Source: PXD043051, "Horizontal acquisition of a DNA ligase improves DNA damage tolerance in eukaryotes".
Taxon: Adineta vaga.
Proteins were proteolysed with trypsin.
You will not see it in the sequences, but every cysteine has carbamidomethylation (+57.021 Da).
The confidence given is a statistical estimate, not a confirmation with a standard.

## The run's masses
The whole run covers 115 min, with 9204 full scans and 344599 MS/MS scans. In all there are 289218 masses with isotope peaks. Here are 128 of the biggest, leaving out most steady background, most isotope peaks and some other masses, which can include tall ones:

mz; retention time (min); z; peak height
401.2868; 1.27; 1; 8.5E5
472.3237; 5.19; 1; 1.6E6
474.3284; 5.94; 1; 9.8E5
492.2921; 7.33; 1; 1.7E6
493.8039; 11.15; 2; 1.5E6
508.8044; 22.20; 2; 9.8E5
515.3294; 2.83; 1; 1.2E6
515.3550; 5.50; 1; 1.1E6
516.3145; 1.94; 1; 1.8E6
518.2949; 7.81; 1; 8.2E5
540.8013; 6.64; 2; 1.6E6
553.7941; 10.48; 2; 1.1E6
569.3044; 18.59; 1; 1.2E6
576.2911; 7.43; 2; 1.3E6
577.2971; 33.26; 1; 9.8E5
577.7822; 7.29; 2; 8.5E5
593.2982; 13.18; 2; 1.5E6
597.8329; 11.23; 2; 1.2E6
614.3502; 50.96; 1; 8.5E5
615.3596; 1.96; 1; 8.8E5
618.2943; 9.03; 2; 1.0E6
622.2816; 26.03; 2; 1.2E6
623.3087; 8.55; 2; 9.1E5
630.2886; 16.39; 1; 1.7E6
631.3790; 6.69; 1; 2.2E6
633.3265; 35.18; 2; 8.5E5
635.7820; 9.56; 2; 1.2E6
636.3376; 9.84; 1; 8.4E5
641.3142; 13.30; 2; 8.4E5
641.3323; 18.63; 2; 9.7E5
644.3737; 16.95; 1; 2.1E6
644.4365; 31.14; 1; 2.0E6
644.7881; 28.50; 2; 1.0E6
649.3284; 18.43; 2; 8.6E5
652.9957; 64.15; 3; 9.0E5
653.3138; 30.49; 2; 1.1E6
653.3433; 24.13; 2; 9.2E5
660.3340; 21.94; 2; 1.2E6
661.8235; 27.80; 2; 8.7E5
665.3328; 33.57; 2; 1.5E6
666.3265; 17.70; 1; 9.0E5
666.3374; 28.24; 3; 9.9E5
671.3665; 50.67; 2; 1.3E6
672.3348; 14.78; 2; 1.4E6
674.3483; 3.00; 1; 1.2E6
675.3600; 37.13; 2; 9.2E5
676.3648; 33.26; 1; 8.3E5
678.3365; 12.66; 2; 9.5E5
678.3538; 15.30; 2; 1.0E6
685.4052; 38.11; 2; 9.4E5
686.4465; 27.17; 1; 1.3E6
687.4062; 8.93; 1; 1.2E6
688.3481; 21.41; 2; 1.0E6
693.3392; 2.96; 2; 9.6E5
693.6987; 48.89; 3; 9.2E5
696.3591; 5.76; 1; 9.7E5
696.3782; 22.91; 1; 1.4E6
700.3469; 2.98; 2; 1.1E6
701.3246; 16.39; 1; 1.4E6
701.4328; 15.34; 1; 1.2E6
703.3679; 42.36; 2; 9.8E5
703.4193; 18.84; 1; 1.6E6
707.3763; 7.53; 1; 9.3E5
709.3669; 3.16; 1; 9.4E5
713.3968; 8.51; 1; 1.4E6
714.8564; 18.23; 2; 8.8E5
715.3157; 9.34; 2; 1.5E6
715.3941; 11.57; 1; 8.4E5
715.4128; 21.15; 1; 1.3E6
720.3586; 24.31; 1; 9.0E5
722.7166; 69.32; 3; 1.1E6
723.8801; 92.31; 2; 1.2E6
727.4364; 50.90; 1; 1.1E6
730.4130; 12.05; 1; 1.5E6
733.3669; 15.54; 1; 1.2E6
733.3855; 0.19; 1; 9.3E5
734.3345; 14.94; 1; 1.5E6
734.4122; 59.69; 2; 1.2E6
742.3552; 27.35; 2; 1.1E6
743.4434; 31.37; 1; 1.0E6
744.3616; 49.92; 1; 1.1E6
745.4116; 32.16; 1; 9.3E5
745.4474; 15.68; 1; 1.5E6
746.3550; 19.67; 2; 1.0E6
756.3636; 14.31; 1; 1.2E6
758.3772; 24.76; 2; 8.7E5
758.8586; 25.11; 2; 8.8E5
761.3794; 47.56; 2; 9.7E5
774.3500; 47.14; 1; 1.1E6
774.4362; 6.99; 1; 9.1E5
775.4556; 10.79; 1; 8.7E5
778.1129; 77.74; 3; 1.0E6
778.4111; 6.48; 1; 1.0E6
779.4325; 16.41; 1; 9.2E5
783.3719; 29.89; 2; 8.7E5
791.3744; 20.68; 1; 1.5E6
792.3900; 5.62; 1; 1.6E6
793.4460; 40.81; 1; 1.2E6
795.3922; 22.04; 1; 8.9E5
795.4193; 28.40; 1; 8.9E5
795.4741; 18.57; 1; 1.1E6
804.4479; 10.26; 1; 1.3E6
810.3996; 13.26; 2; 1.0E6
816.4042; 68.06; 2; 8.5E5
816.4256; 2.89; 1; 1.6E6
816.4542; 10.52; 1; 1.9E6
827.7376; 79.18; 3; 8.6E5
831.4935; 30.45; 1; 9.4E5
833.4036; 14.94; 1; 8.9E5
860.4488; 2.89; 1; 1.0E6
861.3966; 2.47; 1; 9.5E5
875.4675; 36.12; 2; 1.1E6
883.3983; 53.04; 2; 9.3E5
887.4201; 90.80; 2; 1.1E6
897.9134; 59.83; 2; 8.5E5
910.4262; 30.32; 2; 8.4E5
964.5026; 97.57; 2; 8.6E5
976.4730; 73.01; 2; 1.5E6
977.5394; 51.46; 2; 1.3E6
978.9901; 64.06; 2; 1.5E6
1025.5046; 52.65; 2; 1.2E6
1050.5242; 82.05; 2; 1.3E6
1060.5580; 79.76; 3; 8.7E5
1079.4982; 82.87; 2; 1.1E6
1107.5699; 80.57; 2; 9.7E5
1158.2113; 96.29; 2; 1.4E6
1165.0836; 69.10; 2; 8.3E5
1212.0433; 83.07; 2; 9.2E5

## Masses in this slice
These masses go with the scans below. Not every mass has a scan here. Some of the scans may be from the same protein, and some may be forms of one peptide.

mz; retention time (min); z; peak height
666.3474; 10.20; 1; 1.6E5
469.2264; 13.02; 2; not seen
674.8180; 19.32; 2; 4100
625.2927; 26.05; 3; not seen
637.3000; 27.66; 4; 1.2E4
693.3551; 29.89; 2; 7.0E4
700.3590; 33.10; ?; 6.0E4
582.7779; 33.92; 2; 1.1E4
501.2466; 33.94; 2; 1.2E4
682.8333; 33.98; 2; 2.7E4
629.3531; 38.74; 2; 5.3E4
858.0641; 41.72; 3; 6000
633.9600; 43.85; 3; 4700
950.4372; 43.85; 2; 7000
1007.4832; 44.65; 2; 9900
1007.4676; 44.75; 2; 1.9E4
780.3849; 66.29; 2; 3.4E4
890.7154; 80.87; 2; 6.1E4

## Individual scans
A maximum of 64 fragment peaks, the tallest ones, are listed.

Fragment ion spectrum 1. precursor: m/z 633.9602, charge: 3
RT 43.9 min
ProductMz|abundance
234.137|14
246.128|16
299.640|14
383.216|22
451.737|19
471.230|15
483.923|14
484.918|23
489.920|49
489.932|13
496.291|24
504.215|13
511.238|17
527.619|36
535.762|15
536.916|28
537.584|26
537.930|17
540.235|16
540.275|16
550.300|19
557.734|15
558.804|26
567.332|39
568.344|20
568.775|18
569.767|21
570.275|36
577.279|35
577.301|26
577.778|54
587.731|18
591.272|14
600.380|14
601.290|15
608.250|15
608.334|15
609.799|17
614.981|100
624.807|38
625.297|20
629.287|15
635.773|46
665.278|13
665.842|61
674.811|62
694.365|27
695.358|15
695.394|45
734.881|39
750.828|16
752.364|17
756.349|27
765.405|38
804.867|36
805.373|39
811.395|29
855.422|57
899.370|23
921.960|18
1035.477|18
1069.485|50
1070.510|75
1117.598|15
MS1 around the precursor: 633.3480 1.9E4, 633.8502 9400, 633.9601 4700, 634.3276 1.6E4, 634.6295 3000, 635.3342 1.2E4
Matched peaks:
y3: 383.216
y4: 496.291
y5: 567.332
y6: 695.394
y7: 855.422
y9: 1070.510
y9(2+): 535.762
y11(2+): 674.811
y12(2+): 756.349
y13(2+): 804.867
y13(3+): 536.916
y14(3+): 591.272
y5-NH3: 550.300
b5-H2O: 665.278
b7-H2O: 899.370
y13(2+)+i: 805.373
Best match: QYPYMFSQCQAIHAR
ID confidence: likely
Other candidates: QYPFMYSQCQAIHAR (long shot)
From: Peptidase M1 leukotriene A4 hydrolase/aminopeptidase C-terminal domain-containing protein (EDS130_LOCUS19512, A0A814NCK7, Adineta ricciae), if the peptide is right

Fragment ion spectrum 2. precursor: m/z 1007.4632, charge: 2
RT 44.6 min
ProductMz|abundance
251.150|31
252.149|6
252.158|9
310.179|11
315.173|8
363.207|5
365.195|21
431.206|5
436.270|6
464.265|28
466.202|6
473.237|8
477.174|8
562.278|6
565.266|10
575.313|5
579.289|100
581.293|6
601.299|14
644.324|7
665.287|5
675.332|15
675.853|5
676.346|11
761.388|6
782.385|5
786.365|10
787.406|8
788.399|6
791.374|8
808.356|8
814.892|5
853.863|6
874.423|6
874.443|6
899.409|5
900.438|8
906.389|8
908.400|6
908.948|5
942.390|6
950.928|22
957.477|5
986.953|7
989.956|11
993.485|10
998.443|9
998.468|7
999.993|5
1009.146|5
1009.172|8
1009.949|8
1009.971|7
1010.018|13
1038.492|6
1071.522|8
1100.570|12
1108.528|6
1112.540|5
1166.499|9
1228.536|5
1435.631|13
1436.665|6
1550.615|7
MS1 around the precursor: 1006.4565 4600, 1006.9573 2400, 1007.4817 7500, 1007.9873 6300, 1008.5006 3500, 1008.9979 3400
Matched peaks:
y2: 310.179
y3: 473.237
y4: 601.299
y6: 787.406
y7: 874.423
y9: 1108.528
y12: 1435.631
y16(2+): 950.928
b2: 251.150
b3: 365.195
b4: 464.265
b5: 579.289
b6: 676.346
b7: 791.374
b8: 906.389
y16-NH3(2+): 942.390
a4: 436.270
precursor-H2O(2+): 998.468
int. HNVD: 466.202
Best match: LHNVDPDDAYSSVQYYK
ID confidence: near certain
Other candidates: none close
From: Peptidase M1 leukotriene A4 hydrolase/aminopeptidase C-terminal domain-containing protein (EDS130_LOCUS19512, A0A814NCK7, Adineta ricciae)

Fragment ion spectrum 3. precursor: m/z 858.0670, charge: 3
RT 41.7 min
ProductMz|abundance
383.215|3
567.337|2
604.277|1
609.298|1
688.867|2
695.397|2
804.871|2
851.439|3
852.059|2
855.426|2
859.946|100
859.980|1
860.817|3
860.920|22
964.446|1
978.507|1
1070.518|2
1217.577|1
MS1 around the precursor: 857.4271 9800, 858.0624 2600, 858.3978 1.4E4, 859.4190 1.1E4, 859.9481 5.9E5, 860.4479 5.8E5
Matched peaks:
y3: 383.215
y5: 567.337
y6: 695.397
y7: 855.426
y9: 1070.518
y10: 1217.577
y10(2+): 609.298
y13(2+): 804.871
b8: 964.446
precursor-H2O(3+): 852.059
Best match: EQTADKQYPYMFSQCQAIHAR
ID confidence: very likely
Other candidates: none close
From: Peptidase M1 leukotriene A4 hydrolase/aminopeptidase C-terminal domain-containing protein (EDS130_LOCUS19512, A0A814NCK7, Adineta ricciae)

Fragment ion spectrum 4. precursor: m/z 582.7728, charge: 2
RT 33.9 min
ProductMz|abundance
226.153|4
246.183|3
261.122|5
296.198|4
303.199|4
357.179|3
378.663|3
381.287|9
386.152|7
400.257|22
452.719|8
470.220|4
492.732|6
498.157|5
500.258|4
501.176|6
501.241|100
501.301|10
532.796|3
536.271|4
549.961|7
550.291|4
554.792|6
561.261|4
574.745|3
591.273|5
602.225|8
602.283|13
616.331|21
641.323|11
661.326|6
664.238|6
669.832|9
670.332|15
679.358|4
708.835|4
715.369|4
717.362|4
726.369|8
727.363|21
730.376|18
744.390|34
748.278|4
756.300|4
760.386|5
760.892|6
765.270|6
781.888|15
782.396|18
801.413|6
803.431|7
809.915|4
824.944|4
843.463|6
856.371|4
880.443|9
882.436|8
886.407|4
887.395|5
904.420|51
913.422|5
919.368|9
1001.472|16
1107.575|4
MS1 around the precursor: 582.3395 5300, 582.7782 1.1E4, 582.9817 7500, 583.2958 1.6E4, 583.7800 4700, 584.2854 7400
Matched peaks:
y2: 246.183
y3: 303.199
y4: 400.257
y5: 501.301
y6: 616.331
y7: 744.390
y8: 904.420
y8(2+): 452.719
y9: 1001.472
y9(2+): 501.241
b2: 261.122
b5: 664.238
b8: 919.368
y7-H2O: 726.369
y7-NH3: 727.363
y8-H2O: 886.407
y8-NH3: 887.395
y9-NH3(2+): 492.732
int. PCQ: 386.152
int. PCQD: 501.176
int. PCQDT: 602.225
Best match: YPCQDTPGVK
ID confidence: near certain
Other candidates: none close
From: Peptidase M1 leukotriene A4 hydrolase/aminopeptidase C-terminal domain-containing protein (EDS130_LOCUS19512, A0A814NCK7, Adineta ricciae)

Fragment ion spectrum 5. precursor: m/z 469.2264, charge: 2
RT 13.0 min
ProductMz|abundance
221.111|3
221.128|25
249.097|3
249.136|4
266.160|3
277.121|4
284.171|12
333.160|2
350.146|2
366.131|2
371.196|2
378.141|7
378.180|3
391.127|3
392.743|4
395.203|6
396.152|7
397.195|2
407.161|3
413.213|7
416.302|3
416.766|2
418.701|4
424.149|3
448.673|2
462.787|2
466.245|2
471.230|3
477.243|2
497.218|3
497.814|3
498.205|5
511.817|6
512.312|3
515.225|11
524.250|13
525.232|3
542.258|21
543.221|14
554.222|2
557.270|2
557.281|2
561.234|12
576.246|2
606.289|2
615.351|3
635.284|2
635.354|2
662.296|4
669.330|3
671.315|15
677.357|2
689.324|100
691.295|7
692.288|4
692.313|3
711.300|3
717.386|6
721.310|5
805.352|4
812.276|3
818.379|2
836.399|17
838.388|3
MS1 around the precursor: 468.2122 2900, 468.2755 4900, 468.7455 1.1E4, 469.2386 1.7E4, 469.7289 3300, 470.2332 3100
Matched peaks:
y2: 284.171
y3: 413.213
y4: 542.258
y5: 689.324
y6: 836.399
y6(2+): 418.701
b4: 525.232
y2-H2O: 266.160
y3-H2O: 395.203
y4-H2O: 524.250
y5-H2O: 671.315
y6-H2O: 818.379
b3-H2O: 378.180
a2: 221.128
int. EEH-H2O: 378.141
int. EEH: 396.152
int. FEEH: 543.221
Best match: TFFEEHK
ID confidence: near certain
Other candidates: none close
From: a variant or close relative of Peptidase M1 leukotriene A4 hydrolase/aminopeptidase C-terminal domain-containing protein (EDS130_LOCUS19512, A0A814NCK7, Adineta ricciae)

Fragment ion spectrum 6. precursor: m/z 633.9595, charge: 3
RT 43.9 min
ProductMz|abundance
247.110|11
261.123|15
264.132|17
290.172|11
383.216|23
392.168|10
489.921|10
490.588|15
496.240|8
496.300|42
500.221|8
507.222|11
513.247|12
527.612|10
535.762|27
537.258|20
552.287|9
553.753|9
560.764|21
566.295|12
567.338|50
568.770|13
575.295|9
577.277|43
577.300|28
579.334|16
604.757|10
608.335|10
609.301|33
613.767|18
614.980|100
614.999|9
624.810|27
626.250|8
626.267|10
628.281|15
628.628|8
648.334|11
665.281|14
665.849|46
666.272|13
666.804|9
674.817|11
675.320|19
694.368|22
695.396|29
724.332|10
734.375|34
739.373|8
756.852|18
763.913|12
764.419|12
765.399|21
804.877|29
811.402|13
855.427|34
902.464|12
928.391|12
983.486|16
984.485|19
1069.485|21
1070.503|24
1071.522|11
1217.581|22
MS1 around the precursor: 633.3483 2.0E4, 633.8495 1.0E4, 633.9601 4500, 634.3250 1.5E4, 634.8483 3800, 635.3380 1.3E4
Compared with scan 3, the neutral mass is about 672.32 Da lighter. Shared peaks include that scan's y3, y5, y6, y7, y10, y10(2+) and y13(2+).
Matched peaks:
y3: 383.216
y4: 496.300
y5: 567.338
y6: 695.396
y7: 855.427
y8: 983.486
y9(2+): 535.762
y10: 1217.581
y10(2+): 609.301
y11(2+): 674.817
y13(2+): 804.877
b5-H2O: 665.281
a2: 264.132
precursor-NH3(3+): 628.281
int. PYM: 392.168
int. PYMFS: 626.267
y8+i: 984.485
Best match: QYPYMFSQCQAIHAR
ID confidence: near certain
Other candidates: none close
From: Peptidase M1 leukotriene A4 hydrolase/aminopeptidase C-terminal domain-containing protein (EDS130_LOCUS19512, A0A814NCK7, Adineta ricciae)

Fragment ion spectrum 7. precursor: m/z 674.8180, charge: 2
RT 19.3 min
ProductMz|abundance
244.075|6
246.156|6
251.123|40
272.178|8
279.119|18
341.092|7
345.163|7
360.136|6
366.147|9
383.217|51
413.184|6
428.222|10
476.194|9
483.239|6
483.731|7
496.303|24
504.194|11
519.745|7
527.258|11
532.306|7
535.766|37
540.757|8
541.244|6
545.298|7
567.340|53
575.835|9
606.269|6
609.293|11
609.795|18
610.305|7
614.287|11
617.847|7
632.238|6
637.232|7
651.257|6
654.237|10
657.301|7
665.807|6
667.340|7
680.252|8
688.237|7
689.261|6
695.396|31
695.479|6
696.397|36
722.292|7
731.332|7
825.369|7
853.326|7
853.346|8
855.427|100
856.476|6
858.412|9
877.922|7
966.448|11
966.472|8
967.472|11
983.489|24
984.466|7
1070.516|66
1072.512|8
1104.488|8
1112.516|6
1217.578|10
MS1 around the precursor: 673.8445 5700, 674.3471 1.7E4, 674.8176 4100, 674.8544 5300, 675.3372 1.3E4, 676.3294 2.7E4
Against scan 6, the neutral mass is about 551.24 Da lighter. The peaks in common include that scan's y4, y5, y6, y7, y8, y9(2+), y10 and y10(2+).
Matched peaks:
y2: 246.156
y3: 383.217
y4: 496.303
y5: 567.340
y6: 695.396
y7: 855.427
y7(2+): 428.222
y8: 983.489
y9: 1070.516
y9(2+): 535.766
y10: 1217.578
y10(2+): 609.293
b2: 279.119
b3: 366.147
b5: 654.237
b7: 853.326
y8-NH3: 966.448
y8-NH3(2+): 483.731
y9-NH3(2+): 527.258
b4-H2O: 476.194
a2: 251.123
precursor-H2O(2+): 665.807
int. CQA: 360.136
Best match: MFSQCQAIHAR
ID confidence: near certain
Other candidates: none close
From: Peptidase M1 leukotriene A4 hydrolase/aminopeptidase C-terminal domain-containing protein (EDS130_LOCUS19512, A0A814NCK7, Adineta ricciae)

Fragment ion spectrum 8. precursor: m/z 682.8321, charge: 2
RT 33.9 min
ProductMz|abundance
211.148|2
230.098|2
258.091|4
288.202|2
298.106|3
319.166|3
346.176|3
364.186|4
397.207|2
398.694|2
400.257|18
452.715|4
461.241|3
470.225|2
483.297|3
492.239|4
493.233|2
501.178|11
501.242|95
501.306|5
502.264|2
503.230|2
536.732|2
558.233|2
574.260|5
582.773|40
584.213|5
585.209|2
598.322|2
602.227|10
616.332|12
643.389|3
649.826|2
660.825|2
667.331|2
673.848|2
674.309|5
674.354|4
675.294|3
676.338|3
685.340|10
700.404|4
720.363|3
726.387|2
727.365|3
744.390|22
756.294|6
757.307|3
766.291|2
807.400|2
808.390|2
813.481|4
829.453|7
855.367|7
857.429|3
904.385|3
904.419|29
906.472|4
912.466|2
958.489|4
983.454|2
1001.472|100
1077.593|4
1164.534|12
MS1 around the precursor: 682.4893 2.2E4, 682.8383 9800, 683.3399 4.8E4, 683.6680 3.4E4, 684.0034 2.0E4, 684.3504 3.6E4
Against scan 4, the neutral mass is about 200.12 Da heavier. Shared peaks include scan 4's y4, y5, y6, y7, y8, y8(2+), y9 and y9(2+). Shifted by that mass: scan 4's b2 to 461.241 (b4 here).
Matched peaks:
y4: 400.257
y5: 501.306
y6: 616.332
y7: 744.390
y8: 904.419
y8(2+): 452.715
y9: 1001.472
y9(2+): 501.242
y10: 1164.534
y10(2+): 582.773
b3: 364.186
b4: 461.241
y5-H2O: 483.297
y6-H2O: 598.322
y7-H2O: 726.387
y7-NH3: 727.365
y9-H2O: 983.454
y9-H2O(2+): 492.239
y10-NH3(2+): 574.260
b3-H2O: 346.176
int. PC-CO: 230.098
int. PC: 258.091
int. PCQD: 501.178
int. PCQDT: 602.227
Best match: SLYPCQDTPGVK
ID confidence: near certain
Other candidates: none close
From: Peptidase M1 leukotriene A4 hydrolase/aminopeptidase C-terminal domain-containing protein (EDS130_LOCUS19512, A0A814NCK7, Adineta ricciae)

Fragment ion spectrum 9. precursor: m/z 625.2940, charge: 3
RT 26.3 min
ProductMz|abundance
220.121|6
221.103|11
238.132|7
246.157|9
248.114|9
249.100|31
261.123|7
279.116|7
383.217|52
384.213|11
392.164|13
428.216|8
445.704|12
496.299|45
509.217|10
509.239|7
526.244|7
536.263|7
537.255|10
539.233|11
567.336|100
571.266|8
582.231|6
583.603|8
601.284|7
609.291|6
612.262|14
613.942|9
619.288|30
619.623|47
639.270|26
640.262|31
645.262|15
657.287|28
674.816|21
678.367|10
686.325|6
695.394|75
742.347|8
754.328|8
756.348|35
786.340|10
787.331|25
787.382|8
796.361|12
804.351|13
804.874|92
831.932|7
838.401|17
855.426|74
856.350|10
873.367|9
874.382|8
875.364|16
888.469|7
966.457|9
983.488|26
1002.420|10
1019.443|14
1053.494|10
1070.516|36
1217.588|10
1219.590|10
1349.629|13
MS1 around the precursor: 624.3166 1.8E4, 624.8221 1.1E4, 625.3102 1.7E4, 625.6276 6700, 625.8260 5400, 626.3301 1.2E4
Compared with scan 7, this peptide measures about 525.24 Da heavier. Recurring here: that scan's y5, y6, y7, y7(2+), y8, y9, y10 and y10(2+). Shifted by that mass: that scan's b2 to 804.351 (b6 here).
Matched peaks:
y2: 246.157
y3: 383.217
y4: 496.299
y5: 567.336
y6: 695.394
y7: 855.426
y7(2+): 428.216
y8: 983.488
y9: 1070.516
y10: 1217.588
y10(2+): 609.291
y11(2+): 674.816
y12(2+): 756.348
y13(2+): 804.874
b4: 526.244
b5: 657.287
b6: 804.351
b8: 1019.443
y6-NH3: 678.367
y7-NH3: 838.401
y8-NH3: 966.457
y9-NH3: 1053.494
y13-NH3(2+): 796.361
b2-H2O: 248.114
b2-NH3: 249.100
b4-NH3: 509.217
b5-H2O: 639.270
b5-NH3: 640.262
b6-H2O: 786.340
b6-NH3: 787.331
b7-H2O: 873.367
b8-NH3: 1002.420
b10-H2O(2+): 645.262
a2: 238.132
precursor-H2O(3+): 619.288
precursor-NH3(3+): 619.623
int. PY: 261.123
int. MF: 279.116
int. PYM: 392.164
int. PYMF: 539.233
int. PYMFSQ: 754.328
Best match: QHPYMFSQCQAIHAR
ID confidence: near certain
Other candidates: none close
From: a variant or close relative of Peptidase M1 leukotriene A4 hydrolase/aminopeptidase C-terminal domain-containing protein (EDS130_LOCUS19512, A0A814NCK7, Adineta ricciae)

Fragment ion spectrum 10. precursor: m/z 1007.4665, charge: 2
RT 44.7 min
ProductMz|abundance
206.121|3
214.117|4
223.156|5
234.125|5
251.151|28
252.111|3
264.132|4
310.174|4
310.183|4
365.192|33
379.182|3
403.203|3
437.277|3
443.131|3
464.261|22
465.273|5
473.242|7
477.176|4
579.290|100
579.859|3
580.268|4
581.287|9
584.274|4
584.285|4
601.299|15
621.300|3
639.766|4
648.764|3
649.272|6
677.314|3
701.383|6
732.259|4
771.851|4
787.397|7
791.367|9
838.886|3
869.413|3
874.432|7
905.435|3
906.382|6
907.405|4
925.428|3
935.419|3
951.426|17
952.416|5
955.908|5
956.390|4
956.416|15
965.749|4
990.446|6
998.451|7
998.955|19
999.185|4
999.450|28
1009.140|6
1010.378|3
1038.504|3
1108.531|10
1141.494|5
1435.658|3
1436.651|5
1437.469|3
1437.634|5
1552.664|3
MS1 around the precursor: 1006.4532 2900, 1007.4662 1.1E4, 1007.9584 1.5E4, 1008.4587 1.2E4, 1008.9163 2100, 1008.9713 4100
The same precursor as scan 2 and at about the same time. Shared peaks include scan 2's b5, b7, y2, y3, y4, y6, y7 and y9.
Matched peaks:
y2: 310.174
y3: 473.242
y4: 601.299
y6: 787.397
y7: 874.432
y9: 1108.531
b2: 251.151
b3: 365.192
b4: 464.261
b5: 579.290
b7: 791.367
y4-NH3: 584.274
b12-NH3(2+): 649.272
a2: 223.156
precursor-H2O(2+): 998.451
precursor-NH3(2+): 998.955
int. NV: 214.117
int. HN: 252.111
precursor-NH3(2+)+i: 999.450
Best match: LHNVDPDDAYSSVQYYK
ID confidence: near certain
Other candidates: none close
From: Peptidase M1 leukotriene A4 hydrolase/aminopeptidase C-terminal domain-containing protein (EDS130_LOCUS19512, A0A814NCK7, Adineta ricciae)

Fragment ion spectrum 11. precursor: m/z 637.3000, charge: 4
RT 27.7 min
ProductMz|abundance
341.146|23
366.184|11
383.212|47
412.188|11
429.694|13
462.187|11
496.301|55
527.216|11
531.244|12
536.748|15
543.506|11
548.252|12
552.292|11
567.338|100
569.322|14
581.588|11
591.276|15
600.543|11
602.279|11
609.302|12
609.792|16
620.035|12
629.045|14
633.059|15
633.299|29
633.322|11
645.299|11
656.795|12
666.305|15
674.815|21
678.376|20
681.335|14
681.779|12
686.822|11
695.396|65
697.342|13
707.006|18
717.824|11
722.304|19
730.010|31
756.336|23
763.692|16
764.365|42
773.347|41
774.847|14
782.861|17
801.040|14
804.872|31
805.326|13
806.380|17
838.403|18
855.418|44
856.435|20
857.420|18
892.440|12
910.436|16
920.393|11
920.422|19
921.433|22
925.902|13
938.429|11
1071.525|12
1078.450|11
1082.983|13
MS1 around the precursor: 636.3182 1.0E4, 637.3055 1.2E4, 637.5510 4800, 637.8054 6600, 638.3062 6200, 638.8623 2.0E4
Relative to scan 9, the neutral mass is about 672.31 Da heavier. The peaks in common include scan 9's y4, y5, y6, y7, y10(2+), y11(2+), y12(2+) and y13(2+).
Matched peaks:
y3: 383.212
y4: 496.301
y5: 567.338
y6: 695.396
y7: 855.418
y10(2+): 609.302
y11(2+): 674.815
y12(2+): 756.336
y13(2+): 804.872
y18(3+): 730.010
y19(3+): 763.692
y20(3+): 806.380
b8: 938.429
y3-NH3: 366.184
y6-NH3: 678.376
y7-NH3: 838.403
y11-NH3(2+): 666.305
b3-H2O: 341.146
b4-H2O: 412.188
b5-H2O: 527.216
b8-H2O: 920.422
b10-NH3(2+): 591.276
b11-NH3(2+): 656.795
b13-H2O(2+): 773.347
a8: 910.436
b8-H2O+i: 921.433
Best match: EQTADKQHPYMFSQCQAIHAR
ID confidence: near certain
Other candidates: none close
From: a variant or close relative of Peptidase M1 leukotriene A4 hydrolase/aminopeptidase C-terminal domain-containing protein (EDS130_LOCUS19512, A0A814NCK7, Adineta ricciae)

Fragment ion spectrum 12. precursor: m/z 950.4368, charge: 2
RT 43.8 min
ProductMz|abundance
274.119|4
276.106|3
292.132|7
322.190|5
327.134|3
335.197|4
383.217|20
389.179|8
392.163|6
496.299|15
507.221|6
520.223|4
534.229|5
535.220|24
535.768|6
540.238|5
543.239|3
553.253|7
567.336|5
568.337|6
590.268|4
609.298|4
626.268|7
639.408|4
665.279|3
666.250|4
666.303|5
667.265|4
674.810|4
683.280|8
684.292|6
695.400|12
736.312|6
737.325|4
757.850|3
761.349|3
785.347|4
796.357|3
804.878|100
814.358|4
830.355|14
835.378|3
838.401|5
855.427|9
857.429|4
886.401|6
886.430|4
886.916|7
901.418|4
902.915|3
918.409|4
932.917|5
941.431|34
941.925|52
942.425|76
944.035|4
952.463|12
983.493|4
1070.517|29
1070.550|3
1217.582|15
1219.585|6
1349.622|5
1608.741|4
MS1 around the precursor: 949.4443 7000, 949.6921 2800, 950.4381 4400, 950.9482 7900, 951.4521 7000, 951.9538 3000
Same neutral mass as scan 6, at another charge and at about the same time. Recurring here: scan 6's y6, y7, y8, y9(2+), y10, y10(2+), y11(2+) and y13(2+).
Matched peaks:
y3: 383.217
y4: 496.299
y5: 567.336
y6: 695.400
y7: 855.427
y8: 983.493
y9: 1070.517
y9(2+): 535.768
y10: 1217.582
y10(2+): 609.298
y11(2+): 674.810
y13: 1608.741
y13(2+): 804.878
y14(2+): 886.401
b2: 292.132
b3: 389.179
b5: 683.280
b6: 830.355
y7-NH3: 838.401
y11-NH3(2+): 666.303
y13-NH3(2+): 796.357
b2-H2O: 274.119
b4-H2O: 534.229
b4-NH3: 535.220
b5-H2O: 665.279
b5-NH3: 666.250
precursor-H2O(2+): 941.431
precursor-NH3(2+): 941.925
int. AIH: 322.190
int. PYM: 392.163
int. PYMFS: 626.268
precursor-NH3(2+)+i: 942.425
Best match: QYPYMFSQCQAIHAR
ID confidence: near certain
Other candidates: none close
From: Peptidase M1 leukotriene A4 hydrolase/aminopeptidase C-terminal domain-containing protein (EDS130_LOCUS19512, A0A814NCK7, Adineta ricciae)

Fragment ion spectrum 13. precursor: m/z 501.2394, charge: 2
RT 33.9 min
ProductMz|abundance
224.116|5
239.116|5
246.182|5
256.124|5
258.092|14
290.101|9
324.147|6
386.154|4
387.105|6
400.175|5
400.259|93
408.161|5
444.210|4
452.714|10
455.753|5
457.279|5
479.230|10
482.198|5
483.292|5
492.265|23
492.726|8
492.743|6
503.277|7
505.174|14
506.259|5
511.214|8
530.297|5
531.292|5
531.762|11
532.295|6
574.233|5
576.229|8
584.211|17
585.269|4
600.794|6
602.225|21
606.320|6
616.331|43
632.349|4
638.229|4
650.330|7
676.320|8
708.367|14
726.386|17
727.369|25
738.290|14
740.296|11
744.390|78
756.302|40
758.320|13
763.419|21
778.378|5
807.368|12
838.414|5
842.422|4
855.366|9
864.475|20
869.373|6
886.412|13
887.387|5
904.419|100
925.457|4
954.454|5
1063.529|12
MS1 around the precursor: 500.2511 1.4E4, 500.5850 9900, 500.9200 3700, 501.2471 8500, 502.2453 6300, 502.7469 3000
Compared with scan 4, the neutral mass is about 163.07 Da lighter. The two peak together, so the shorter may have broken off the longer in the ion source. Recurring here: scan 4's y2, y4, y6, y7, y8 and y8(2+). Shifted by that mass: that scan's b8 to 756.302 (b7 here).
Matched peaks:
y2: 246.182
y4: 400.259
y6: 616.331
y7: 744.390
y8: 904.419
y8(2+): 452.714
b2: 258.092
b3: 386.154
b5: 602.225
b7: 756.302
b8: 855.366
y5-H2O: 483.292
y7-H2O: 726.386
y7-NH3: 727.369
y8-H2O: 886.412
y8-NH3: 887.387
b5-H2O: 584.211
b7-H2O: 738.290
a5: 574.233
precursor-NH3(2+): 492.726
int. CQDT: 505.174
Best match: PCQDTPGVK
ID confidence: near certain
Other candidates: none close
From: Peptidase M1 leukotriene A4 hydrolase/aminopeptidase C-terminal domain-containing protein (EDS130_LOCUS19512, A0A814NCK7, Adineta ricciae)

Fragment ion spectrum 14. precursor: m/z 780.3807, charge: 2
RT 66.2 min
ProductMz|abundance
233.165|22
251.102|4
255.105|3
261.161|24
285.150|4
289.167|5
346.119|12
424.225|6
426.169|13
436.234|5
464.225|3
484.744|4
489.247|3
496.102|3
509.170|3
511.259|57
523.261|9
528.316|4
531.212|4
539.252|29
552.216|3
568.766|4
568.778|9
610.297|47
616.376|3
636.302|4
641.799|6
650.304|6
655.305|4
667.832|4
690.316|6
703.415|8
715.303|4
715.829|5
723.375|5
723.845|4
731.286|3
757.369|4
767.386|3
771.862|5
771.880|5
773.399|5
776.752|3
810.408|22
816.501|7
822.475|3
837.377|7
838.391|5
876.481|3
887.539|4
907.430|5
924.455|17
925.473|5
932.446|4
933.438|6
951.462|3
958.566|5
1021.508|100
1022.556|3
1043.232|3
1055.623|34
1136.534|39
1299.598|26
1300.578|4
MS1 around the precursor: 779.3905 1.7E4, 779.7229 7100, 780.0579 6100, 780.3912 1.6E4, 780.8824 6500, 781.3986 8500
Matched peaks:
y2: 289.167
y3: 436.234
y4: 523.261
y5: 610.297
y6: 723.375
y7: 810.408
y8: 924.455
y9: 1021.508
y9(2+): 511.259
y10: 1136.534
y10(2+): 568.766
y11: 1299.598
y11(2+): 650.304
y12(2+): 723.845
b2: 261.161
b3: 424.225
b4: 539.252
b5: 636.302
b7: 837.377
y8-NH3: 907.430
y11-NH3(2+): 641.799
b8-H2O: 932.446
b8-NH3: 933.438
a2: 233.165
precursor-NH3(2+): 771.862
int. FYD: 426.169
Best match: LFYDPNSLSSFNR
ID confidence: near certain
Other candidates: none close
From: Peptidase M1 leukotriene A4 hydrolase/aminopeptidase C-terminal domain-containing protein (EDS130_LOCUS19512, A0A814NCK7, Adineta ricciae)

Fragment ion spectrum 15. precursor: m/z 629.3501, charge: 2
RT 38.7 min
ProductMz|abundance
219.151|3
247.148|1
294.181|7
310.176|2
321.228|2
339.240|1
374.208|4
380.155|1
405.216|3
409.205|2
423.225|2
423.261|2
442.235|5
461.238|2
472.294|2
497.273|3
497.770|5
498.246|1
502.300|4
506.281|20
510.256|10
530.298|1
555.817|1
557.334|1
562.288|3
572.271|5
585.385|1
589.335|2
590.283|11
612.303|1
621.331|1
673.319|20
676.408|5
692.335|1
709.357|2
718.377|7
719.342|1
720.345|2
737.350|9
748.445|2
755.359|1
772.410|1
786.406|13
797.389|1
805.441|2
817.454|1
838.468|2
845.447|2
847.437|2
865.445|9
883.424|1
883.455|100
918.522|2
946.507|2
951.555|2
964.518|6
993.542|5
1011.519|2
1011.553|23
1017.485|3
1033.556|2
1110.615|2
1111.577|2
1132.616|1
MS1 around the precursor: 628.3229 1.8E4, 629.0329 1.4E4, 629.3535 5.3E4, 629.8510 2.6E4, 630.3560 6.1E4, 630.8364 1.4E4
Matched peaks:
y2: 294.181
y3: 423.225
y4: 510.256
y5: 673.319
y6: 786.406
y7: 883.455
y7(2+): 442.235
y8: 1011.553
y8(2+): 506.281
y9: 1110.615
y9(2+): 555.817
b2: 247.148
b4: 472.294
b5: 585.385
b6: 748.445
b8: 964.518
b9: 1111.577
y3-H2O: 405.216
y7-H2O: 865.445
y8-H2O: 993.542
y8-H2O(2+): 497.273
y8-NH3(2+): 497.770
b7-H2O: 817.454
b8-H2O: 946.507
a2: 219.151
int. KPL: 339.240
int. PLY: 374.208
int. PLYS: 461.238
int. KPLY: 502.300
int. PLYSE: 590.283
int. PLYSEF: 737.350
Best match: FVKPLYSEFK
ID confidence: near certain
Other candidates: none close
From: Peptidase M1 leukotriene A4 hydrolase/aminopeptidase C-terminal domain-containing protein (EDS130_LOCUS19512, A0A814NCK7, Adineta ricciae)

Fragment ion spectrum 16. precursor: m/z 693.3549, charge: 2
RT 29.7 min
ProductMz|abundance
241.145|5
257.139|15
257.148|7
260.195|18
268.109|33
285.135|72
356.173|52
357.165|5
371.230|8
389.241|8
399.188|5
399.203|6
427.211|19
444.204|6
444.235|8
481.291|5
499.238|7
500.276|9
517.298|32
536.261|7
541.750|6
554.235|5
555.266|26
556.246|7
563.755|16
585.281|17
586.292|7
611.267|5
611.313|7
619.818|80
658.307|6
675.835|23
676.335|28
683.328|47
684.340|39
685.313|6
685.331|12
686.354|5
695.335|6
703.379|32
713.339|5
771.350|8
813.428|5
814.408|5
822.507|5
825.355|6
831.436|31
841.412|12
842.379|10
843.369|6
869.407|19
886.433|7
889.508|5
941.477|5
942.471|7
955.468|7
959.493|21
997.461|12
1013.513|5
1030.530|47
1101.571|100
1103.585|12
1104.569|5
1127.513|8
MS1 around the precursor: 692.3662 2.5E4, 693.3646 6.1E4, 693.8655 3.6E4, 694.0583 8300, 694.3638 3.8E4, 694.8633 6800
Matched peaks:
y2: 260.195
y3: 389.241
y4: 517.298
y5: 703.379
y6: 831.436
y7: 959.493
y8: 1030.530
y9: 1101.571
y10(2+): 619.818
b2: 285.135
b3: 356.173
b4: 427.211
b5: 555.266
b6: 683.328
b7: 869.407
b8: 997.461
b8(2+): 499.238
b9(2+): 563.755
y3-H2O: 371.230
y4-NH3: 500.276
y5-NH3: 686.354
y6-H2O: 813.428
y6-NH3: 814.408
y7-H2O: 941.477
y7-NH3: 942.471
y8-NH3: 1013.513
y10-NH3(2+): 611.313
a2: 257.139
a7: 841.412
precursor-H2O(2+): 684.340
Best match: FHAAQQWQELK
ID confidence: near certain
Other candidates: none close
From: Peptidase M1 leukotriene A4 hydrolase/aminopeptidase C-terminal domain-containing protein (EDS130_LOCUS19512, A0A814NCK7, Adineta ricciae)

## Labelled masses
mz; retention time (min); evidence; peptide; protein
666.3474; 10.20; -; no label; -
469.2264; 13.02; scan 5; TFFEEHK; a variant or close relative of Peptidase M1 leukotriene A4 hydrolase/aminopeptidase C-terminal domain-containing protein (A0A814NCK7)
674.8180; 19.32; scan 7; MFSQCQAIHAR; Peptidase M1 leukotriene A4 hydrolase/aminopeptidase C-terminal domain-containing protein (A0A814NCK7)
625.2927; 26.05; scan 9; QHPYMFSQCQAIHAR; a variant or close relative of Peptidase M1 leukotriene A4 hydrolase/aminopeptidase C-terminal domain-containing protein (A0A814NCK7)
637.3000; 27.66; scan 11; EQTADKQHPYMFSQCQAIHAR; a variant or close relative of Peptidase M1 leukotriene A4 hydrolase/aminopeptidase C-terminal domain-containing protein (A0A814NCK7)
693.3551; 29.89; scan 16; FHAAQQWQELK; Peptidase M1 leukotriene A4 hydrolase/aminopeptidase C-terminal domain-containing protein (A0A814NCK7)
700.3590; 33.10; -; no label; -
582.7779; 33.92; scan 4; YPCQDTPGVK; Peptidase M1 leukotriene A4 hydrolase/aminopeptidase C-terminal domain-containing protein (A0A814NCK7)
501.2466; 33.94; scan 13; PCQDTPGVK; Peptidase M1 leukotriene A4 hydrolase/aminopeptidase C-terminal domain-containing protein (A0A814NCK7)
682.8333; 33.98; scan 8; SLYPCQDTPGVK; Peptidase M1 leukotriene A4 hydrolase/aminopeptidase C-terminal domain-containing protein (A0A814NCK7)
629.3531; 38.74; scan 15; FVKPLYSEFK; Peptidase M1 leukotriene A4 hydrolase/aminopeptidase C-terminal domain-containing protein (A0A814NCK7)
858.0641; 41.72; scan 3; EQTADKQYPYMFSQCQAIHAR; Peptidase M1 leukotriene A4 hydrolase/aminopeptidase C-terminal domain-containing protein (A0A814NCK7)
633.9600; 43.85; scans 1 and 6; QYPYMFSQCQAIHAR; Peptidase M1 leukotriene A4 hydrolase/aminopeptidase C-terminal domain-containing protein (A0A814NCK7)
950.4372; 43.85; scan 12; QYPYMFSQCQAIHAR; Peptidase M1 leukotriene A4 hydrolase/aminopeptidase C-terminal domain-containing protein (A0A814NCK7)
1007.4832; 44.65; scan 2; LHNVDPDDAYSSVQYYK; Peptidase M1 leukotriene A4 hydrolase/aminopeptidase C-terminal domain-containing protein (A0A814NCK7)
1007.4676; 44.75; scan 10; LHNVDPDDAYSSVQYYK; Peptidase M1 leukotriene A4 hydrolase/aminopeptidase C-terminal domain-containing protein (A0A814NCK7)
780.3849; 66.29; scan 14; LFYDPNSLSSFNR; Peptidase M1 leukotriene A4 hydrolase/aminopeptidase C-terminal domain-containing protein (A0A814NCK7)
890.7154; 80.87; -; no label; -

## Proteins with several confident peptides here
- Scans 2, 3, 4, 5, 6, 7, 8, 9, 10, 11, 12, 13, 14, 15 and 16: 13 peptides of Peptidase M1 leukotriene A4 hydrolase/aminopeptidase C-terminal domain-containing protein (EDS130_LOCUS19512, A0A814NCK7, Adineta ricciae) or of its close relatives. Scan 1 may belong here too.